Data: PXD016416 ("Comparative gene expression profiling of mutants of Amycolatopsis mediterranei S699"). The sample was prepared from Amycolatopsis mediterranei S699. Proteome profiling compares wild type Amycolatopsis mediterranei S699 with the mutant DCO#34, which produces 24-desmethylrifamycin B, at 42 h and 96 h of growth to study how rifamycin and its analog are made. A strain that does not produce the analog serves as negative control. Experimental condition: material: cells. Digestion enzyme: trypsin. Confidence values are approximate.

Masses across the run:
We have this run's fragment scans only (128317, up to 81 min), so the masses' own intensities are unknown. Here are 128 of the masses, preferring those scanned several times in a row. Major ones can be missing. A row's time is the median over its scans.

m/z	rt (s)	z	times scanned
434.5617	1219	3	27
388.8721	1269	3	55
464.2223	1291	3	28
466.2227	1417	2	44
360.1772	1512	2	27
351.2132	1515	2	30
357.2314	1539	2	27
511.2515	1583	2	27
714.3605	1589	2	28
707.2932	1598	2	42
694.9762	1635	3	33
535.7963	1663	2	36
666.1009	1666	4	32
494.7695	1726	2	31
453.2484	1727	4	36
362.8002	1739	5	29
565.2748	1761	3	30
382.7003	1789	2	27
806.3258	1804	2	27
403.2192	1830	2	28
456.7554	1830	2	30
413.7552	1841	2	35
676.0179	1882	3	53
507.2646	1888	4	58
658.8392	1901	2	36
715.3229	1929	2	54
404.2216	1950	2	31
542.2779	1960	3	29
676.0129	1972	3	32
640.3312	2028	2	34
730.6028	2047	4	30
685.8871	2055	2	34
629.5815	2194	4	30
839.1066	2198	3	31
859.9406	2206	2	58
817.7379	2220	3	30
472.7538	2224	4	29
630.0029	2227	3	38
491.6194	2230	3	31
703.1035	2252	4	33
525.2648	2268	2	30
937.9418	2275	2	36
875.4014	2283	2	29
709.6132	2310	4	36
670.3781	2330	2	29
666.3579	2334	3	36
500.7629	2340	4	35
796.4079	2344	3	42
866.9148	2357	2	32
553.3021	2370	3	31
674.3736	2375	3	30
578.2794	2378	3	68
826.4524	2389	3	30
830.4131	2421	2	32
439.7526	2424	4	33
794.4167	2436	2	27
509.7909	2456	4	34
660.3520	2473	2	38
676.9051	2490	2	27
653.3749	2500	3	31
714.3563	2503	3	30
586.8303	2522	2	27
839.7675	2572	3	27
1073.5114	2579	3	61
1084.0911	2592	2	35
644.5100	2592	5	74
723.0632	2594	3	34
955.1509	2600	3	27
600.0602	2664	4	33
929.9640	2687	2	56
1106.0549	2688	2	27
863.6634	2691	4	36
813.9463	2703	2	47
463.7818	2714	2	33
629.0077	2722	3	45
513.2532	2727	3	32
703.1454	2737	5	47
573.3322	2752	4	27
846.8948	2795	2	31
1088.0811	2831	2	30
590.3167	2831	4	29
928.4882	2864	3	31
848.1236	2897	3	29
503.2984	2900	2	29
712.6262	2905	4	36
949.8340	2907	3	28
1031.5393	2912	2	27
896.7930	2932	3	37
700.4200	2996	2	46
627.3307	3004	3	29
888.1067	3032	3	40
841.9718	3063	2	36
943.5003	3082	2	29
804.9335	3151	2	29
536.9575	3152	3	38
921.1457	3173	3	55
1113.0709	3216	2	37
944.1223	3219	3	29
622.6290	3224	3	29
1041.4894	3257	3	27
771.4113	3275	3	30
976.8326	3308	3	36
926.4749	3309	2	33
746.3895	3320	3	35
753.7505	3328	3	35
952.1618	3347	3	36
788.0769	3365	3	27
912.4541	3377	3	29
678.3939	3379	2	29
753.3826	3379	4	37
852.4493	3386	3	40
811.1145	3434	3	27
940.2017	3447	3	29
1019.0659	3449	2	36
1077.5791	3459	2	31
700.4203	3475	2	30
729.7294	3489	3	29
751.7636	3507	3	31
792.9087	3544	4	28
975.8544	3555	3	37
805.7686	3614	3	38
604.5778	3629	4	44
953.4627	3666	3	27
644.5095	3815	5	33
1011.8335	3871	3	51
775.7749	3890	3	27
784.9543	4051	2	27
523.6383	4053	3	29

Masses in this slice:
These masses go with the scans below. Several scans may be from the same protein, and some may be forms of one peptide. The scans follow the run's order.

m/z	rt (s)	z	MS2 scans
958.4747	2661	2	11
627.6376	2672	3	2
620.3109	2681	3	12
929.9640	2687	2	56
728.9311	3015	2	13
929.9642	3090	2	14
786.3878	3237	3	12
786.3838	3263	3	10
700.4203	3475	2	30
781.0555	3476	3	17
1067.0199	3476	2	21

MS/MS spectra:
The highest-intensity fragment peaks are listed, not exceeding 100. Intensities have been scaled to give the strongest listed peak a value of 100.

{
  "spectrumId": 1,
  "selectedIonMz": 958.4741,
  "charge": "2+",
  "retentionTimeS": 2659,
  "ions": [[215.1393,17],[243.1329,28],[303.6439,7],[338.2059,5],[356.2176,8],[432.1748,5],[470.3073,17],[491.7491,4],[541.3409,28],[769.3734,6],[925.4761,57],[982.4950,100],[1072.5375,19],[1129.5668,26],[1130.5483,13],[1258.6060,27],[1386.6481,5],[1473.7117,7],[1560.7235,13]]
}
Peptide call: ELLSSQEFPGD(cam)DAPVVR
Assignment confidence: speculative, 35%
Runners-up: ELLSSQEFPGDD(cam)APVVR (speculative, 35%); other (speculative, 30%)
The site of the modification is ambiguous.
Source protein: Elongation factor Tu (tuf, A0A9R0NR97), if the peptide is right
Interpreted peaks (top candidate):
215.1393  a2
243.1329  b2
338.2059  b3-H2O
356.2176  b3
432.1748  int(SSQE)
470.3073  y4
491.7491  y9(2+)
541.3409  y5
769.3734  b7-H2O
982.4950  y9
1129.5668  y10
1258.6060  y11
1386.6481  y12
1473.7117  y13
1560.7235  y14

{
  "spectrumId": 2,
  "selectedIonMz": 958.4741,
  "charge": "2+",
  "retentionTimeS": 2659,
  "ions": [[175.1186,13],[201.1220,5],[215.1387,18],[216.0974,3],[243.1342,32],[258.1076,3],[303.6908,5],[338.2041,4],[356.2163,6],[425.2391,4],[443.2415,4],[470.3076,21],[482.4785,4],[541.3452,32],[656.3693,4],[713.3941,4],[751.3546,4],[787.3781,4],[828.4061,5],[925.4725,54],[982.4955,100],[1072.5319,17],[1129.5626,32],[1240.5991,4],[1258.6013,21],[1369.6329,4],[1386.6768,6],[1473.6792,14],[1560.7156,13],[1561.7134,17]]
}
Peptide call: ELLSSQEFPGDD(cam)APVVR
Assignment confidence: speculative, 35%
Runners-up: ELLSSQEFPGD(cam)DAPVVR (speculative, 35%); other (speculative, 30%)
The site of the modification is ambiguous.
Source protein: Elongation factor Tu (tuf, A0A9R0NR97), if the peptide is right
Interpreted peaks (top candidate):
175.1186  y1
201.1220  int(LS)
215.1387  a2
216.0974  int(SQ)
243.1342  b2
258.1076  int(QE)
338.2041  b3-H2O
356.2163  b3
425.2391  b4-H2O
443.2415  b4
470.3076  y4
541.3452  y5
713.3941  y6
787.3781  b7
828.4061  y7
982.4955  y9
1129.5626  y10
1240.5991  y11-H2O
1258.6013  y11
1369.6329  y12-NH3
1386.6768  y12
1473.6792  y13
1560.7156  y14
1561.7134  y14 13C

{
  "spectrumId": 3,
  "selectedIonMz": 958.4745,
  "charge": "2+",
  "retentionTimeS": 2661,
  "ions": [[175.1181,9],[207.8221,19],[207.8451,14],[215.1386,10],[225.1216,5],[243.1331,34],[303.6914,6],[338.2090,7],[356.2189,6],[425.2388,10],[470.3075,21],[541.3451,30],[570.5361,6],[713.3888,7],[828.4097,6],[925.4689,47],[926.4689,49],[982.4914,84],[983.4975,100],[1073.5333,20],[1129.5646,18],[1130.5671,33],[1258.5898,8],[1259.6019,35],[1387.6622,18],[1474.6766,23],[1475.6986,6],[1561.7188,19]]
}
Peptide call: ELLSSQEFPGDD(cam)APVVR
Assignment confidence: fair, 70%
Runners-up: other (speculative, 30%)
Source protein: Elongation factor Tu (tuf, A0A9R0NR97), if the peptide is right
Interpreted peaks:
175.1181  y1
215.1386  a2
225.1216  b2-H2O
243.1331  b2
338.2090  b3-H2O
356.2189  b3
425.2388  b4-H2O
470.3075  y4
541.3451  y5
713.3888  y6
828.4097  y7
982.4914  y9
983.4975  y9 13C
1129.5646  y10
1258.5898  y11

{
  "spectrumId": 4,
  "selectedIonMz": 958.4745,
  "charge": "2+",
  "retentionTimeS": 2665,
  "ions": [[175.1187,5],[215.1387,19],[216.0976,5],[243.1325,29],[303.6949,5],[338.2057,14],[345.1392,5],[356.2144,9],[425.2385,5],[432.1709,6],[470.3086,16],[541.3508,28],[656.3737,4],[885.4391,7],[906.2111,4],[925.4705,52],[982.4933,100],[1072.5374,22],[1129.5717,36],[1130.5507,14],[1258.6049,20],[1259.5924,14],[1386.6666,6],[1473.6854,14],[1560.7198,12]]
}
Peptide call: ELLSSQEFPGD(cam)DAPVVR
Assignment confidence: fair, 65%
Runners-up: ELLSSQE(cam)FPGDDAPVVR (speculative, 5%); other (speculative, 30%)
The site of the modification is ambiguous.
Source protein: Elongation factor Tu (tuf, A0A9R0NR97), if the peptide is right
Interpreted peaks (top candidate):
175.1187  y1
215.1387  a2
216.0976  int(SQ)
243.1325  b2
338.2057  b3-H2O
345.1392  int(SQE)
356.2144  b3
425.2385  b4-H2O
432.1709  int(SSQE)
470.3086  y4
541.3508  y5
656.3737  y6
885.4391  y8
982.4933  y9
1129.5717  y10
1258.6049  y11
1386.6666  y12
1473.6854  y13
1560.7198  y14

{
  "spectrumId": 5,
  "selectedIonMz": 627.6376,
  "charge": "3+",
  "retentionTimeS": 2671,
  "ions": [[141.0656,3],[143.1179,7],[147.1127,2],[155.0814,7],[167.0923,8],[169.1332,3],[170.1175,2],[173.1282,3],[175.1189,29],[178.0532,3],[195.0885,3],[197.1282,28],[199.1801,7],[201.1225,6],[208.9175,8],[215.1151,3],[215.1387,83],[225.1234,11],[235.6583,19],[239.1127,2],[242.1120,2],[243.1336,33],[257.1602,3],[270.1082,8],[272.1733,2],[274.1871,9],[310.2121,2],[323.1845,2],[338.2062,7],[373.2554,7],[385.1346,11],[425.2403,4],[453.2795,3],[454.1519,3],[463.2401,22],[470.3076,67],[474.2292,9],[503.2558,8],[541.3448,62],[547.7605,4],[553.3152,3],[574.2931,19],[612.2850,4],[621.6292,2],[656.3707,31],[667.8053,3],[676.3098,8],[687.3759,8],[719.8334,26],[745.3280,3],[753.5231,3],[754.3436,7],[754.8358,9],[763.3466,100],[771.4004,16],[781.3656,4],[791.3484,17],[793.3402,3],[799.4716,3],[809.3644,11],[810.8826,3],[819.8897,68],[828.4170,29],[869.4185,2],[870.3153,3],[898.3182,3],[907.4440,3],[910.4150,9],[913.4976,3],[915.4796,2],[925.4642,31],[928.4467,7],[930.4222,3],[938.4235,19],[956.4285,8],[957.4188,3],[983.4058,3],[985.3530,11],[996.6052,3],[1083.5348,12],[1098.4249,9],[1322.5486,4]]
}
Peptide call: ELLSSQEFPGDDAPVVR with a sodium ion in place of a proton (+21.982 Da) (unlocalised)
Assignment confidence: good, 90%
Source protein: Elongation factor Tu (tuf, A0A9R0NR97)
Interpreted peaks:
155.0814  int(PG)
169.1332  int(PV-CO)
173.1282  int(LS-CO)
175.1189  y1
197.1282  int(PV)
201.1225  int(LS)
215.1387  a2
225.1234  b2-H2O
235.6583  y4(2+)
243.1336  b2
257.1602  y2-NH3
270.1082  int(PGD)
274.1871  y2
338.2062  b3-H2O
373.2554  y3
385.1346  int(PGDD)
425.2403  b4-H2O
453.2795  y4-NH3
454.1519  int(SSQE(na))
463.2401  y9(2+)
470.3076  y4
541.3448  y5
612.2850  y11(2+)
621.6292  parent-H2O(3+)
656.3707  y6
667.8053  y12-NH3(2+)
676.3098  y12(2+)
719.8334  y13(2+)
754.3436  y14-H2O(2+)
754.8358  y14-NH3(2+)
763.3466  y14(2+)
771.4004  y7
781.3656  a7
791.3484  b7-H2O
809.3644  b7
810.8826  y15-H2O(2+)
819.8897  y15(2+)
828.4170  y8
925.4642  y9
938.4235  b8-H2O
956.4285  b8
1322.5486  b12-H2O

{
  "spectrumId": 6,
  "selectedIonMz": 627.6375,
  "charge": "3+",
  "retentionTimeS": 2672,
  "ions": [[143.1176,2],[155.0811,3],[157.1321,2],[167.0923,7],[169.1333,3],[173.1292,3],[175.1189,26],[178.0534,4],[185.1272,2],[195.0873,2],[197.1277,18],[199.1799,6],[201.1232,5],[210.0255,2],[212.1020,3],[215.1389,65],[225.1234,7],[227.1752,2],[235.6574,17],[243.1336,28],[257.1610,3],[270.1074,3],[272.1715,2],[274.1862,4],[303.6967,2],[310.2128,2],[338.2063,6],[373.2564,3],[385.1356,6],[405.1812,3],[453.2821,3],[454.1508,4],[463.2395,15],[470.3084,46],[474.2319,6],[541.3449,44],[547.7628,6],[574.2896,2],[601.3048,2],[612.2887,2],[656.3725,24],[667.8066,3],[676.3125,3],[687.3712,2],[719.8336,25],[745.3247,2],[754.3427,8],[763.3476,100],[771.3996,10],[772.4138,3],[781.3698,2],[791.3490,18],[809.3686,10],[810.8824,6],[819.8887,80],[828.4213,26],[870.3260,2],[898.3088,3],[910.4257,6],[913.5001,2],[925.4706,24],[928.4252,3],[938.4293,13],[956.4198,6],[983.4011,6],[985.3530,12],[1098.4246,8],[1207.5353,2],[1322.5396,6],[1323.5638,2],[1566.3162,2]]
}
The same precursor as scan 5 and at about the same time. Recurring here: scan 5's y8, y9, y9(2+), y11(2+), y12(2+), y13(2+), y14(2+) and y15(2+).
Peptide call: ELLSSQEFPGDDAPVVR plus a sodium ion in place of a proton (+21.982 Da), site not determined
Assignment confidence: good, 90%
Source protein: Elongation factor Tu (tuf, A0A9R0NR97)
Interpreted peaks:
155.0811  int(PG)
169.1333  int(PV-CO)
173.1292  int(LS-CO)
175.1189  y1
197.1277  int(PV)
199.1799  int(LL-CO)
201.1232  int(LS)
215.1389  a2
225.1234  b2-H2O
227.1752  int(LL)
235.6574  y4(2+)
243.1336  b2
257.1610  y2-NH3
270.1074  int(PGD)
274.1862  y2
338.2063  b3-H2O
373.2564  y3
385.1356  int(PGDD)
453.2821  y4-NH3
454.1508  int(SSQE(na))
463.2395  y9(2+)
470.3084  y4
541.3449  y5
612.2887  y11(2+)
656.3725  y6
667.8066  y12-NH3(2+)
676.3125  y12(2+)
719.8336  y13(2+)
754.3427  y14-H2O(2+)
763.3476  y14(2+)
771.3996  y7
781.3698  a7
791.3490  b7-H2O
809.3686  b7
810.8824  y15-H2O(2+)
819.8887  y15(2+)
828.4213  y8
925.4706  y9
938.4293  b8-H2O
1322.5396  b12-H2O

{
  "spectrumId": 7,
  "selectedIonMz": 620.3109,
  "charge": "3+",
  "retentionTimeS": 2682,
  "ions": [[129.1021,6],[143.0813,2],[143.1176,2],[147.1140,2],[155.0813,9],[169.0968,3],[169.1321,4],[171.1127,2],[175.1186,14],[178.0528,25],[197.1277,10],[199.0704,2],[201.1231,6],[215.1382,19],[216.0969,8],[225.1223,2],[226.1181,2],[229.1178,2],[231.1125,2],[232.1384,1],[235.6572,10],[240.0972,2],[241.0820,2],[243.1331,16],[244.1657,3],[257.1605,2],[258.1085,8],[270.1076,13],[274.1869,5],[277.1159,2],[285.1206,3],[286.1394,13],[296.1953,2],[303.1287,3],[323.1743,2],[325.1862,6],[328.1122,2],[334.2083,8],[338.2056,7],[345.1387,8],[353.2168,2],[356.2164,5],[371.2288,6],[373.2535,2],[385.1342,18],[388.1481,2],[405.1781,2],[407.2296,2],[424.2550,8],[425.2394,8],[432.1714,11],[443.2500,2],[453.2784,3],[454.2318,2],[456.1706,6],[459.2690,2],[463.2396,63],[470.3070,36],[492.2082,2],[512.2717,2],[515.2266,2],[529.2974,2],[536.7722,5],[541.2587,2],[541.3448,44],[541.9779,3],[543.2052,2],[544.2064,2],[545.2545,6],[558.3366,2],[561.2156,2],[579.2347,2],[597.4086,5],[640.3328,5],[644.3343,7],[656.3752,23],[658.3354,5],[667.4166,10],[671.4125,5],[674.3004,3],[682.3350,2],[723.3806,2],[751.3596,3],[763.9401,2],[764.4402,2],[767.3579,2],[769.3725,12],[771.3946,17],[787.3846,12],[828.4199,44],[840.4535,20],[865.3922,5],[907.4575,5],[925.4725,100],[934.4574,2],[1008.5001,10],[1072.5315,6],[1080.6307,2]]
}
Against scan 6, the neutral mass is about 21.98 Da lighter. Recurring here: scan 6's y4, y4(2+), y5, y6, y7, y8, y9 and y9(2+). Moved by the same mass: that scan's b7 to 787.3846.
Peptide call: ELLSSQEFPGDDAPVVR
Assignment confidence: firm, 99%
Source protein: Elongation factor Tu (tuf, A0A9R0NR97)
Interpreted peaks:
155.0813  int(PG)
169.0968  int(AP)
169.1321  int(PV-CO)
175.1186  y1
197.1277  int(PV)
201.1231  int(LS)
215.1382  a2
216.0969  int(SQ)
225.1223  b2-H2O
235.6572  y4(2+)
240.0972  int(QE-H2O)
243.1331  b2
257.1605  y2-NH3
258.1085  int(QE)
270.1076  int(PGD)
274.1869  y2
277.1159  int(EF)
285.1206  int(SSQ-H2O)
296.1953  int(PVV)
303.1287  int(SSQ)
338.2056  b3-H2O
345.1387  int(SQE)
356.2164  b3
373.2535  y3
385.1342  int(PGDD)
405.1781  int(QEF)
425.2394  b4-H2O
432.1714  int(SSQE)
443.2500  b4
453.2784  y4-NH3
454.2318  y9-H2O(2+)
456.1706  int(PGDDA)
463.2396  y9(2+)
470.3070  y4
492.2082  int(SQEF)
512.2717  b5-H2O
536.7722  y10(2+)
541.3448  y5
640.3328  b6-H2O
656.3752  y6
658.3354  b6
769.3725  b7-H2O
771.3946  y7
787.3846  b7
828.4199  y8
907.4575  y9-H2O
925.4725  y9
934.4574  b8
1072.5315  y10

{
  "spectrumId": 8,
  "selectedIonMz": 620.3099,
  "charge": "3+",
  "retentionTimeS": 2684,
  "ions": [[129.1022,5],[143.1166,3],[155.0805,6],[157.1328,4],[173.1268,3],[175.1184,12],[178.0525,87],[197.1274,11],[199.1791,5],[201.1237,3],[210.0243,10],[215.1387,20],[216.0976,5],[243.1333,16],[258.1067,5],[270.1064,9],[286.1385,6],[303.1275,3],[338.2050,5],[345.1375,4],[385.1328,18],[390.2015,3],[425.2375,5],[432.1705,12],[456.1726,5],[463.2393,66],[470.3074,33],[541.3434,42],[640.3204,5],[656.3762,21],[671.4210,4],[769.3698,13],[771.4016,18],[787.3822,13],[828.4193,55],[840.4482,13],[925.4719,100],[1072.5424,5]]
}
The same precursor as scan 7 and at about the same time. Recurring here: scan 7's y4, y5, y6, y7, y8, y9, y9(2+) and y10.
Peptide call: ELLSSQEFPGDDAPVVR
Assignment confidence: firm, 99%
Source protein: Elongation factor Tu (tuf, A0A9R0NR97)
Interpreted peaks:
155.0805  int(PG)
173.1268  int(LS-CO)
175.1184  y1
197.1274  int(PV)
201.1237  int(LS)
215.1387  a2
216.0976  int(SQ)
243.1333  b2
258.1067  int(QE)
270.1064  int(PGD)
303.1275  int(SSQ)
338.2050  b3-H2O
345.1375  int(SQE)
385.1328  int(PGDD)
425.2375  b4-H2O
432.1705  int(SSQE)
456.1726  int(PGDDA)
463.2393  y9(2+)
470.3074  y4
541.3434  y5
656.3762  y6
769.3698  b7-H2O
771.4016  y7
787.3822  b7
828.4193  y8
925.4719  y9
1072.5424  y10

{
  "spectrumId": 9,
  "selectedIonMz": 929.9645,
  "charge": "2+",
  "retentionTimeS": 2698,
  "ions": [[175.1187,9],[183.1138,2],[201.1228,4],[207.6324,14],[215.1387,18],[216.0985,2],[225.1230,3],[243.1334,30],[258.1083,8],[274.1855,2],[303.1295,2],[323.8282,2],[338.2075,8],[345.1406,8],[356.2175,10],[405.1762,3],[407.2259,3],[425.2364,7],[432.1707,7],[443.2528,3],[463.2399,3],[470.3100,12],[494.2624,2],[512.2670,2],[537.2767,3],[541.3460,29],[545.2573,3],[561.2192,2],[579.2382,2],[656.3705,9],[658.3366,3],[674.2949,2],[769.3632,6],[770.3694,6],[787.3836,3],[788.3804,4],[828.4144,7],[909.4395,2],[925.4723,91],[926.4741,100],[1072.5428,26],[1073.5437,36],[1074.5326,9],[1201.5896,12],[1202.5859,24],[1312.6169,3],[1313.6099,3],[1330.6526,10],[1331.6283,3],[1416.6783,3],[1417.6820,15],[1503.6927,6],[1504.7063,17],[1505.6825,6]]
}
Same neutral mass as scan 7, in a different charge state and at about the same time. The peaks in common include that scan's y2, y4, y5, y6, y8, y9, y9(2+) and y10.
Peptide call: ELLSSQEFPGDDAPVVR
Assignment confidence: firm, 99%
Source protein: Elongation factor Tu (tuf, A0A9R0NR97)
Interpreted peaks:
175.1187  y1
183.1138  int(LS-H2O)
201.1228  int(LS)
215.1387  a2
216.0985  int(SQ)
225.1230  b2-H2O
243.1334  b2
258.1083  int(QE)
274.1855  y2
303.1295  int(SSQ)
338.2075  b3-H2O
345.1406  int(SQE)
356.2175  b3
405.1762  int(QEF)
425.2364  b4-H2O
432.1707  int(SSQE)
443.2528  b4
463.2399  y9(2+)
470.3100  y4
512.2670  b5-H2O
541.3460  y5
656.3705  y6
658.3366  b6
769.3632  b7-H2O
787.3836  b7
828.4144  y8
925.4723  y9
926.4741  y9 13C
1072.5428  y10
1201.5896  y11
1312.6169  y12-NH3
1313.6099  y12-NH3 13C
1416.6783  y13
1503.6927  y14

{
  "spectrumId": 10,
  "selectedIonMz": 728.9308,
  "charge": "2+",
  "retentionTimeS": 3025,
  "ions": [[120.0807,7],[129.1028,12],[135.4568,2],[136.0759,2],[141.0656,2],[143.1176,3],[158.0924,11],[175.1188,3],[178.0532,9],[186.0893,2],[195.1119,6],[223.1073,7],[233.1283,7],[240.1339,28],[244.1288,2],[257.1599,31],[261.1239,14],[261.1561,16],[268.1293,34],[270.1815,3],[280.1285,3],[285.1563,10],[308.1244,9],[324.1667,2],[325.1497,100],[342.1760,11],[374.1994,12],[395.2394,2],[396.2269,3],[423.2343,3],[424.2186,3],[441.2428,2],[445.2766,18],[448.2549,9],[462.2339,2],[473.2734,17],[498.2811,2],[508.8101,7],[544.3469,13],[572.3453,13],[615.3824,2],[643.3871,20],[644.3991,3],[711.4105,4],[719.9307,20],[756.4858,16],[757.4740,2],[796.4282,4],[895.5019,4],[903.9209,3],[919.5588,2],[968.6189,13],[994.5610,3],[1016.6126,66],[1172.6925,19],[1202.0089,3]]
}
Peptide call: unidentified

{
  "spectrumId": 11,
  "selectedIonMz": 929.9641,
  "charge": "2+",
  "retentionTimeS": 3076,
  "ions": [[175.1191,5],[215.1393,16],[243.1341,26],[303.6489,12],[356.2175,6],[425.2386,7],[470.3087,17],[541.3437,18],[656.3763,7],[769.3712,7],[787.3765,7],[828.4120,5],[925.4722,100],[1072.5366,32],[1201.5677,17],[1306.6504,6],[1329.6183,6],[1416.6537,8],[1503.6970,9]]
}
The same precursor as scan 9, but 6 min later. Shared peaks include that scan's y5, y6, y8, y9, y10, y11, y13 and y14.
Peptide call: ELLSSQEFPGDDAPVVR
Assignment confidence: firm, 99%
Source protein: Elongation factor Tu (tuf, A0A9R0NR97)
Interpreted peaks:
175.1191  y1
215.1393  a2
243.1341  b2
356.2175  b3
425.2386  b4-H2O
470.3087  y4
541.3437  y5
656.3763  y6
769.3712  b7-H2O
787.3765  b7
828.4120  y8
925.4722  y9
1072.5366  y10
1201.5677  y11
1329.6183  y12
1416.6537  y13
1503.6970  y14

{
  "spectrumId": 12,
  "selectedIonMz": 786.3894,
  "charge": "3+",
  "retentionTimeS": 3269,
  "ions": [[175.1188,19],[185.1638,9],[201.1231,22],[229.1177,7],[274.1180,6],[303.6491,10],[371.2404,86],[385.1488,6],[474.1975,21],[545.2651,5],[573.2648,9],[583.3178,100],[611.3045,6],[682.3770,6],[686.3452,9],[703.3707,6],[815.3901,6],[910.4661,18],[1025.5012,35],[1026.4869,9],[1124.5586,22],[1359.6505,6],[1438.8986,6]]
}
Peptide call: WSEAVLELM(ox)SAVDNNVPDPVR
Assignment confidence: firm, 99%
Source protein: Elongation factor Tu (tuf, A0A9R0NR97)
Interpreted peaks:
175.1188  y1
274.1180  b2
371.2404  y3
385.1488  b3-H2O
474.1975  b4
573.2648  b5
583.3178  y5
682.3770  y6
686.3452  b6
815.3901  b7
910.4661  y8
1025.5012  y9
1124.5586  y10

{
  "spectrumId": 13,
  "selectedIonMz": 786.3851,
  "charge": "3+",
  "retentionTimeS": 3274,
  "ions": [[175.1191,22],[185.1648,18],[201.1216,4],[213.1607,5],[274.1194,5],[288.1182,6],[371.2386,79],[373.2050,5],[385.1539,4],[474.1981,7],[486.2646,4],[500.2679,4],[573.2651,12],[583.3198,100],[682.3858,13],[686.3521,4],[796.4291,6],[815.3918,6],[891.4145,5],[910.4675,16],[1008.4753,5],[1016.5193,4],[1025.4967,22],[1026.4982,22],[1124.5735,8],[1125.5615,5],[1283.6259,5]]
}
The same precursor as scan 12 and at about the same time. Recurring here: that scan's b7, y1, y3, y5, y6, y8, y9 and y10.
Peptide call: WSEAVLELM(ox)SAVDNNVPDPVR
Assignment confidence: firm, 99%
Source protein: Elongation factor Tu (tuf, A0A9R0NR97)
Interpreted peaks:
175.1191  y1
185.1648  int(VL-CO)
213.1607  int(VL)
274.1194  b2
288.1182  int(SEA)
371.2386  y3
385.1539  b3-H2O
474.1981  b4
486.2646  y4
573.2651  b5
583.3198  y5
682.3858  y6
686.3521  b6
796.4291  y7
815.3918  b7
910.4675  y8
1008.4753  y9-NH3
1025.4967  y9
1026.4982  y9 13C
1124.5735  y10

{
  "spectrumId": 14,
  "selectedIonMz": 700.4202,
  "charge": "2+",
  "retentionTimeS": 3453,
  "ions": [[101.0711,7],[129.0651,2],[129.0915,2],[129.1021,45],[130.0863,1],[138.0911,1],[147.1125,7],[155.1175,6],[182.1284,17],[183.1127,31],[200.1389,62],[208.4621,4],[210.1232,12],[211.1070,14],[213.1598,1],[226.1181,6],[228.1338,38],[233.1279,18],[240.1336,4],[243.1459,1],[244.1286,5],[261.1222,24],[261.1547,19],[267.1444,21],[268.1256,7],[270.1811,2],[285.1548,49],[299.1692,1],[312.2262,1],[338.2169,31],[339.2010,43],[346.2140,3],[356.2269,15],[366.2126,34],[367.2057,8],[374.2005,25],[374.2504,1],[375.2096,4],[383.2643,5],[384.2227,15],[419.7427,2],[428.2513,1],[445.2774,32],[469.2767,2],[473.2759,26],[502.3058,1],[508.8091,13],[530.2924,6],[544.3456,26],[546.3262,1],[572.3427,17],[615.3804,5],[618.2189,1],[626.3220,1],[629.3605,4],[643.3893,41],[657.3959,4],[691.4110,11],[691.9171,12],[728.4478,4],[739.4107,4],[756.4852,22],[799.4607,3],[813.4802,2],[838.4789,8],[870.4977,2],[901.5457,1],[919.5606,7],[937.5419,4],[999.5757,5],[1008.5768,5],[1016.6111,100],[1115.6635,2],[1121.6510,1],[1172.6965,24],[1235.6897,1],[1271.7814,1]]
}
Peptide call: QVGVPYIVVALNK
Assignment confidence: firm, 99%
Source protein: Elongation factor Tu (tuf, A0A9R0NR97)
Interpreted peaks:
101.0711  a1
129.1021  y1-H2O
130.0863  y1-NH3
147.1125  y1
200.1389  a2
210.1232  b2-H2O
211.1070  b2-NH3
213.1598  int(IV)
228.1338  b2
233.1279  int(PY-CO)
243.1459  y2-H2O
244.1286  y2-NH3
261.1222  int(PY)
261.1547  y2
267.1444  b3-H2O
268.1256  b3-NH3
270.1811  int(VVA)
285.1548  b3
299.1692  int(ALN)
312.2262  int(IVV)
356.2269  y3-H2O
366.2126  b4-H2O
383.2643  int(IVVA)
384.2227  b4
428.2513  y4-NH3
445.2774  y4
473.2759  int(VPYI)
508.8091  y9(2+)
544.3456  y5
572.3427  int(PYIVV)
626.3220  b6-H2O
691.4110  parent-H2O(2+)
691.9171  parent-H2O(2+) 13C
739.4107  b7-H2O
838.4789  b8-H2O
919.5606  y8
937.5419  b9-H2O
999.5757  y9-NH3
1008.5768  b10-H2O
1016.6111  y9
1172.6965  y11
1271.7814  y12

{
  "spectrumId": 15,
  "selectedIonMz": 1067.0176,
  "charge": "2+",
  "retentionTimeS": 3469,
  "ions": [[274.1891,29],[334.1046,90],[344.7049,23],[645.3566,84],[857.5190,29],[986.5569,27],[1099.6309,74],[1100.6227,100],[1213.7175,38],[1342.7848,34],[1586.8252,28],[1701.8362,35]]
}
Peptide call: ADM(ox)VDDEEILELVELEVR
Assignment confidence: good, 90%
Source protein: Elongation factor Tu (tuf, A0A9R0NR97)
Interpreted peaks:
274.1891  y2
334.1046  b3
645.3566  y5
857.5190  y7
986.5569  y8
1099.6309  y9

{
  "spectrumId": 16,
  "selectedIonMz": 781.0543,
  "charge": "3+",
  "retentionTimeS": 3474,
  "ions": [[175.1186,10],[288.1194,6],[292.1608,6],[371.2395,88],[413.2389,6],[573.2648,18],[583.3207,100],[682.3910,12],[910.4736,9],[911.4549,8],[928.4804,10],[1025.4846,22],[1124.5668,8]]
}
Compared with scan 13, the neutral mass is about 15.99 Da lighter. Shared peaks include that scan's b5, y1, y3, y5, y6, y8, y9 and y10.
Peptide call: WSEAVLELMSAVDNNVPDPVR
Assignment confidence: good, 90%
Source protein: Elongation factor Tu (tuf, A0A9R0NR97)
Interpreted peaks:
175.1186  y1
288.1194  int(SEA)
292.1608  y5(2+)
371.2395  y3
413.2389  int(EAVL)
573.2648  b5
583.3207  y5
682.3910  y6
910.4736  y8
928.4804  b8
1025.4846  y9
1124.5668  y10

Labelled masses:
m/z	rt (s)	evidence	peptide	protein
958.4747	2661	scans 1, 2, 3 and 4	ELLSSQEFPGDD(cam)APVVR (uncertain)	tuf, if the peptide is right
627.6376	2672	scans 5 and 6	ELLSSQEFPGDDAPVVR with a sodium ion in place of a proton (+21.982 Da); the site is not settled	tuf
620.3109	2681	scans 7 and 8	ELLSSQEFPGDDAPVVR	tuf
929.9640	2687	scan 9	ELLSSQEFPGDDAPVVR	tuf
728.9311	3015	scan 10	unlabelled	-
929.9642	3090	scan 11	ELLSSQEFPGDDAPVVR	tuf
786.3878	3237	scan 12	WSEAVLELM(ox)SAVDNNVPDPVR	tuf
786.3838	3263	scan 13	WSEAVLELM(ox)SAVDNNVPDPVR	tuf
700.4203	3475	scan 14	QVGVPYIVVALNK	tuf
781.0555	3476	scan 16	WSEAVLELMSAVDNNVPDPVR	tuf
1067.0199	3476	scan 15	ADM(ox)VDDEEILELVELEVR	tuf

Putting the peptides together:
- Scans 5, 6, 7, 8, 9, 11, 12, 13, 14, 15 and 16: 4 peptides of Elongation factor Tu (tuf, A0A9R0NR97). These scans cover residues 127-174 and 187-207 of its 397 residues. Scans 1, 2, 3 and 4 may belong here too.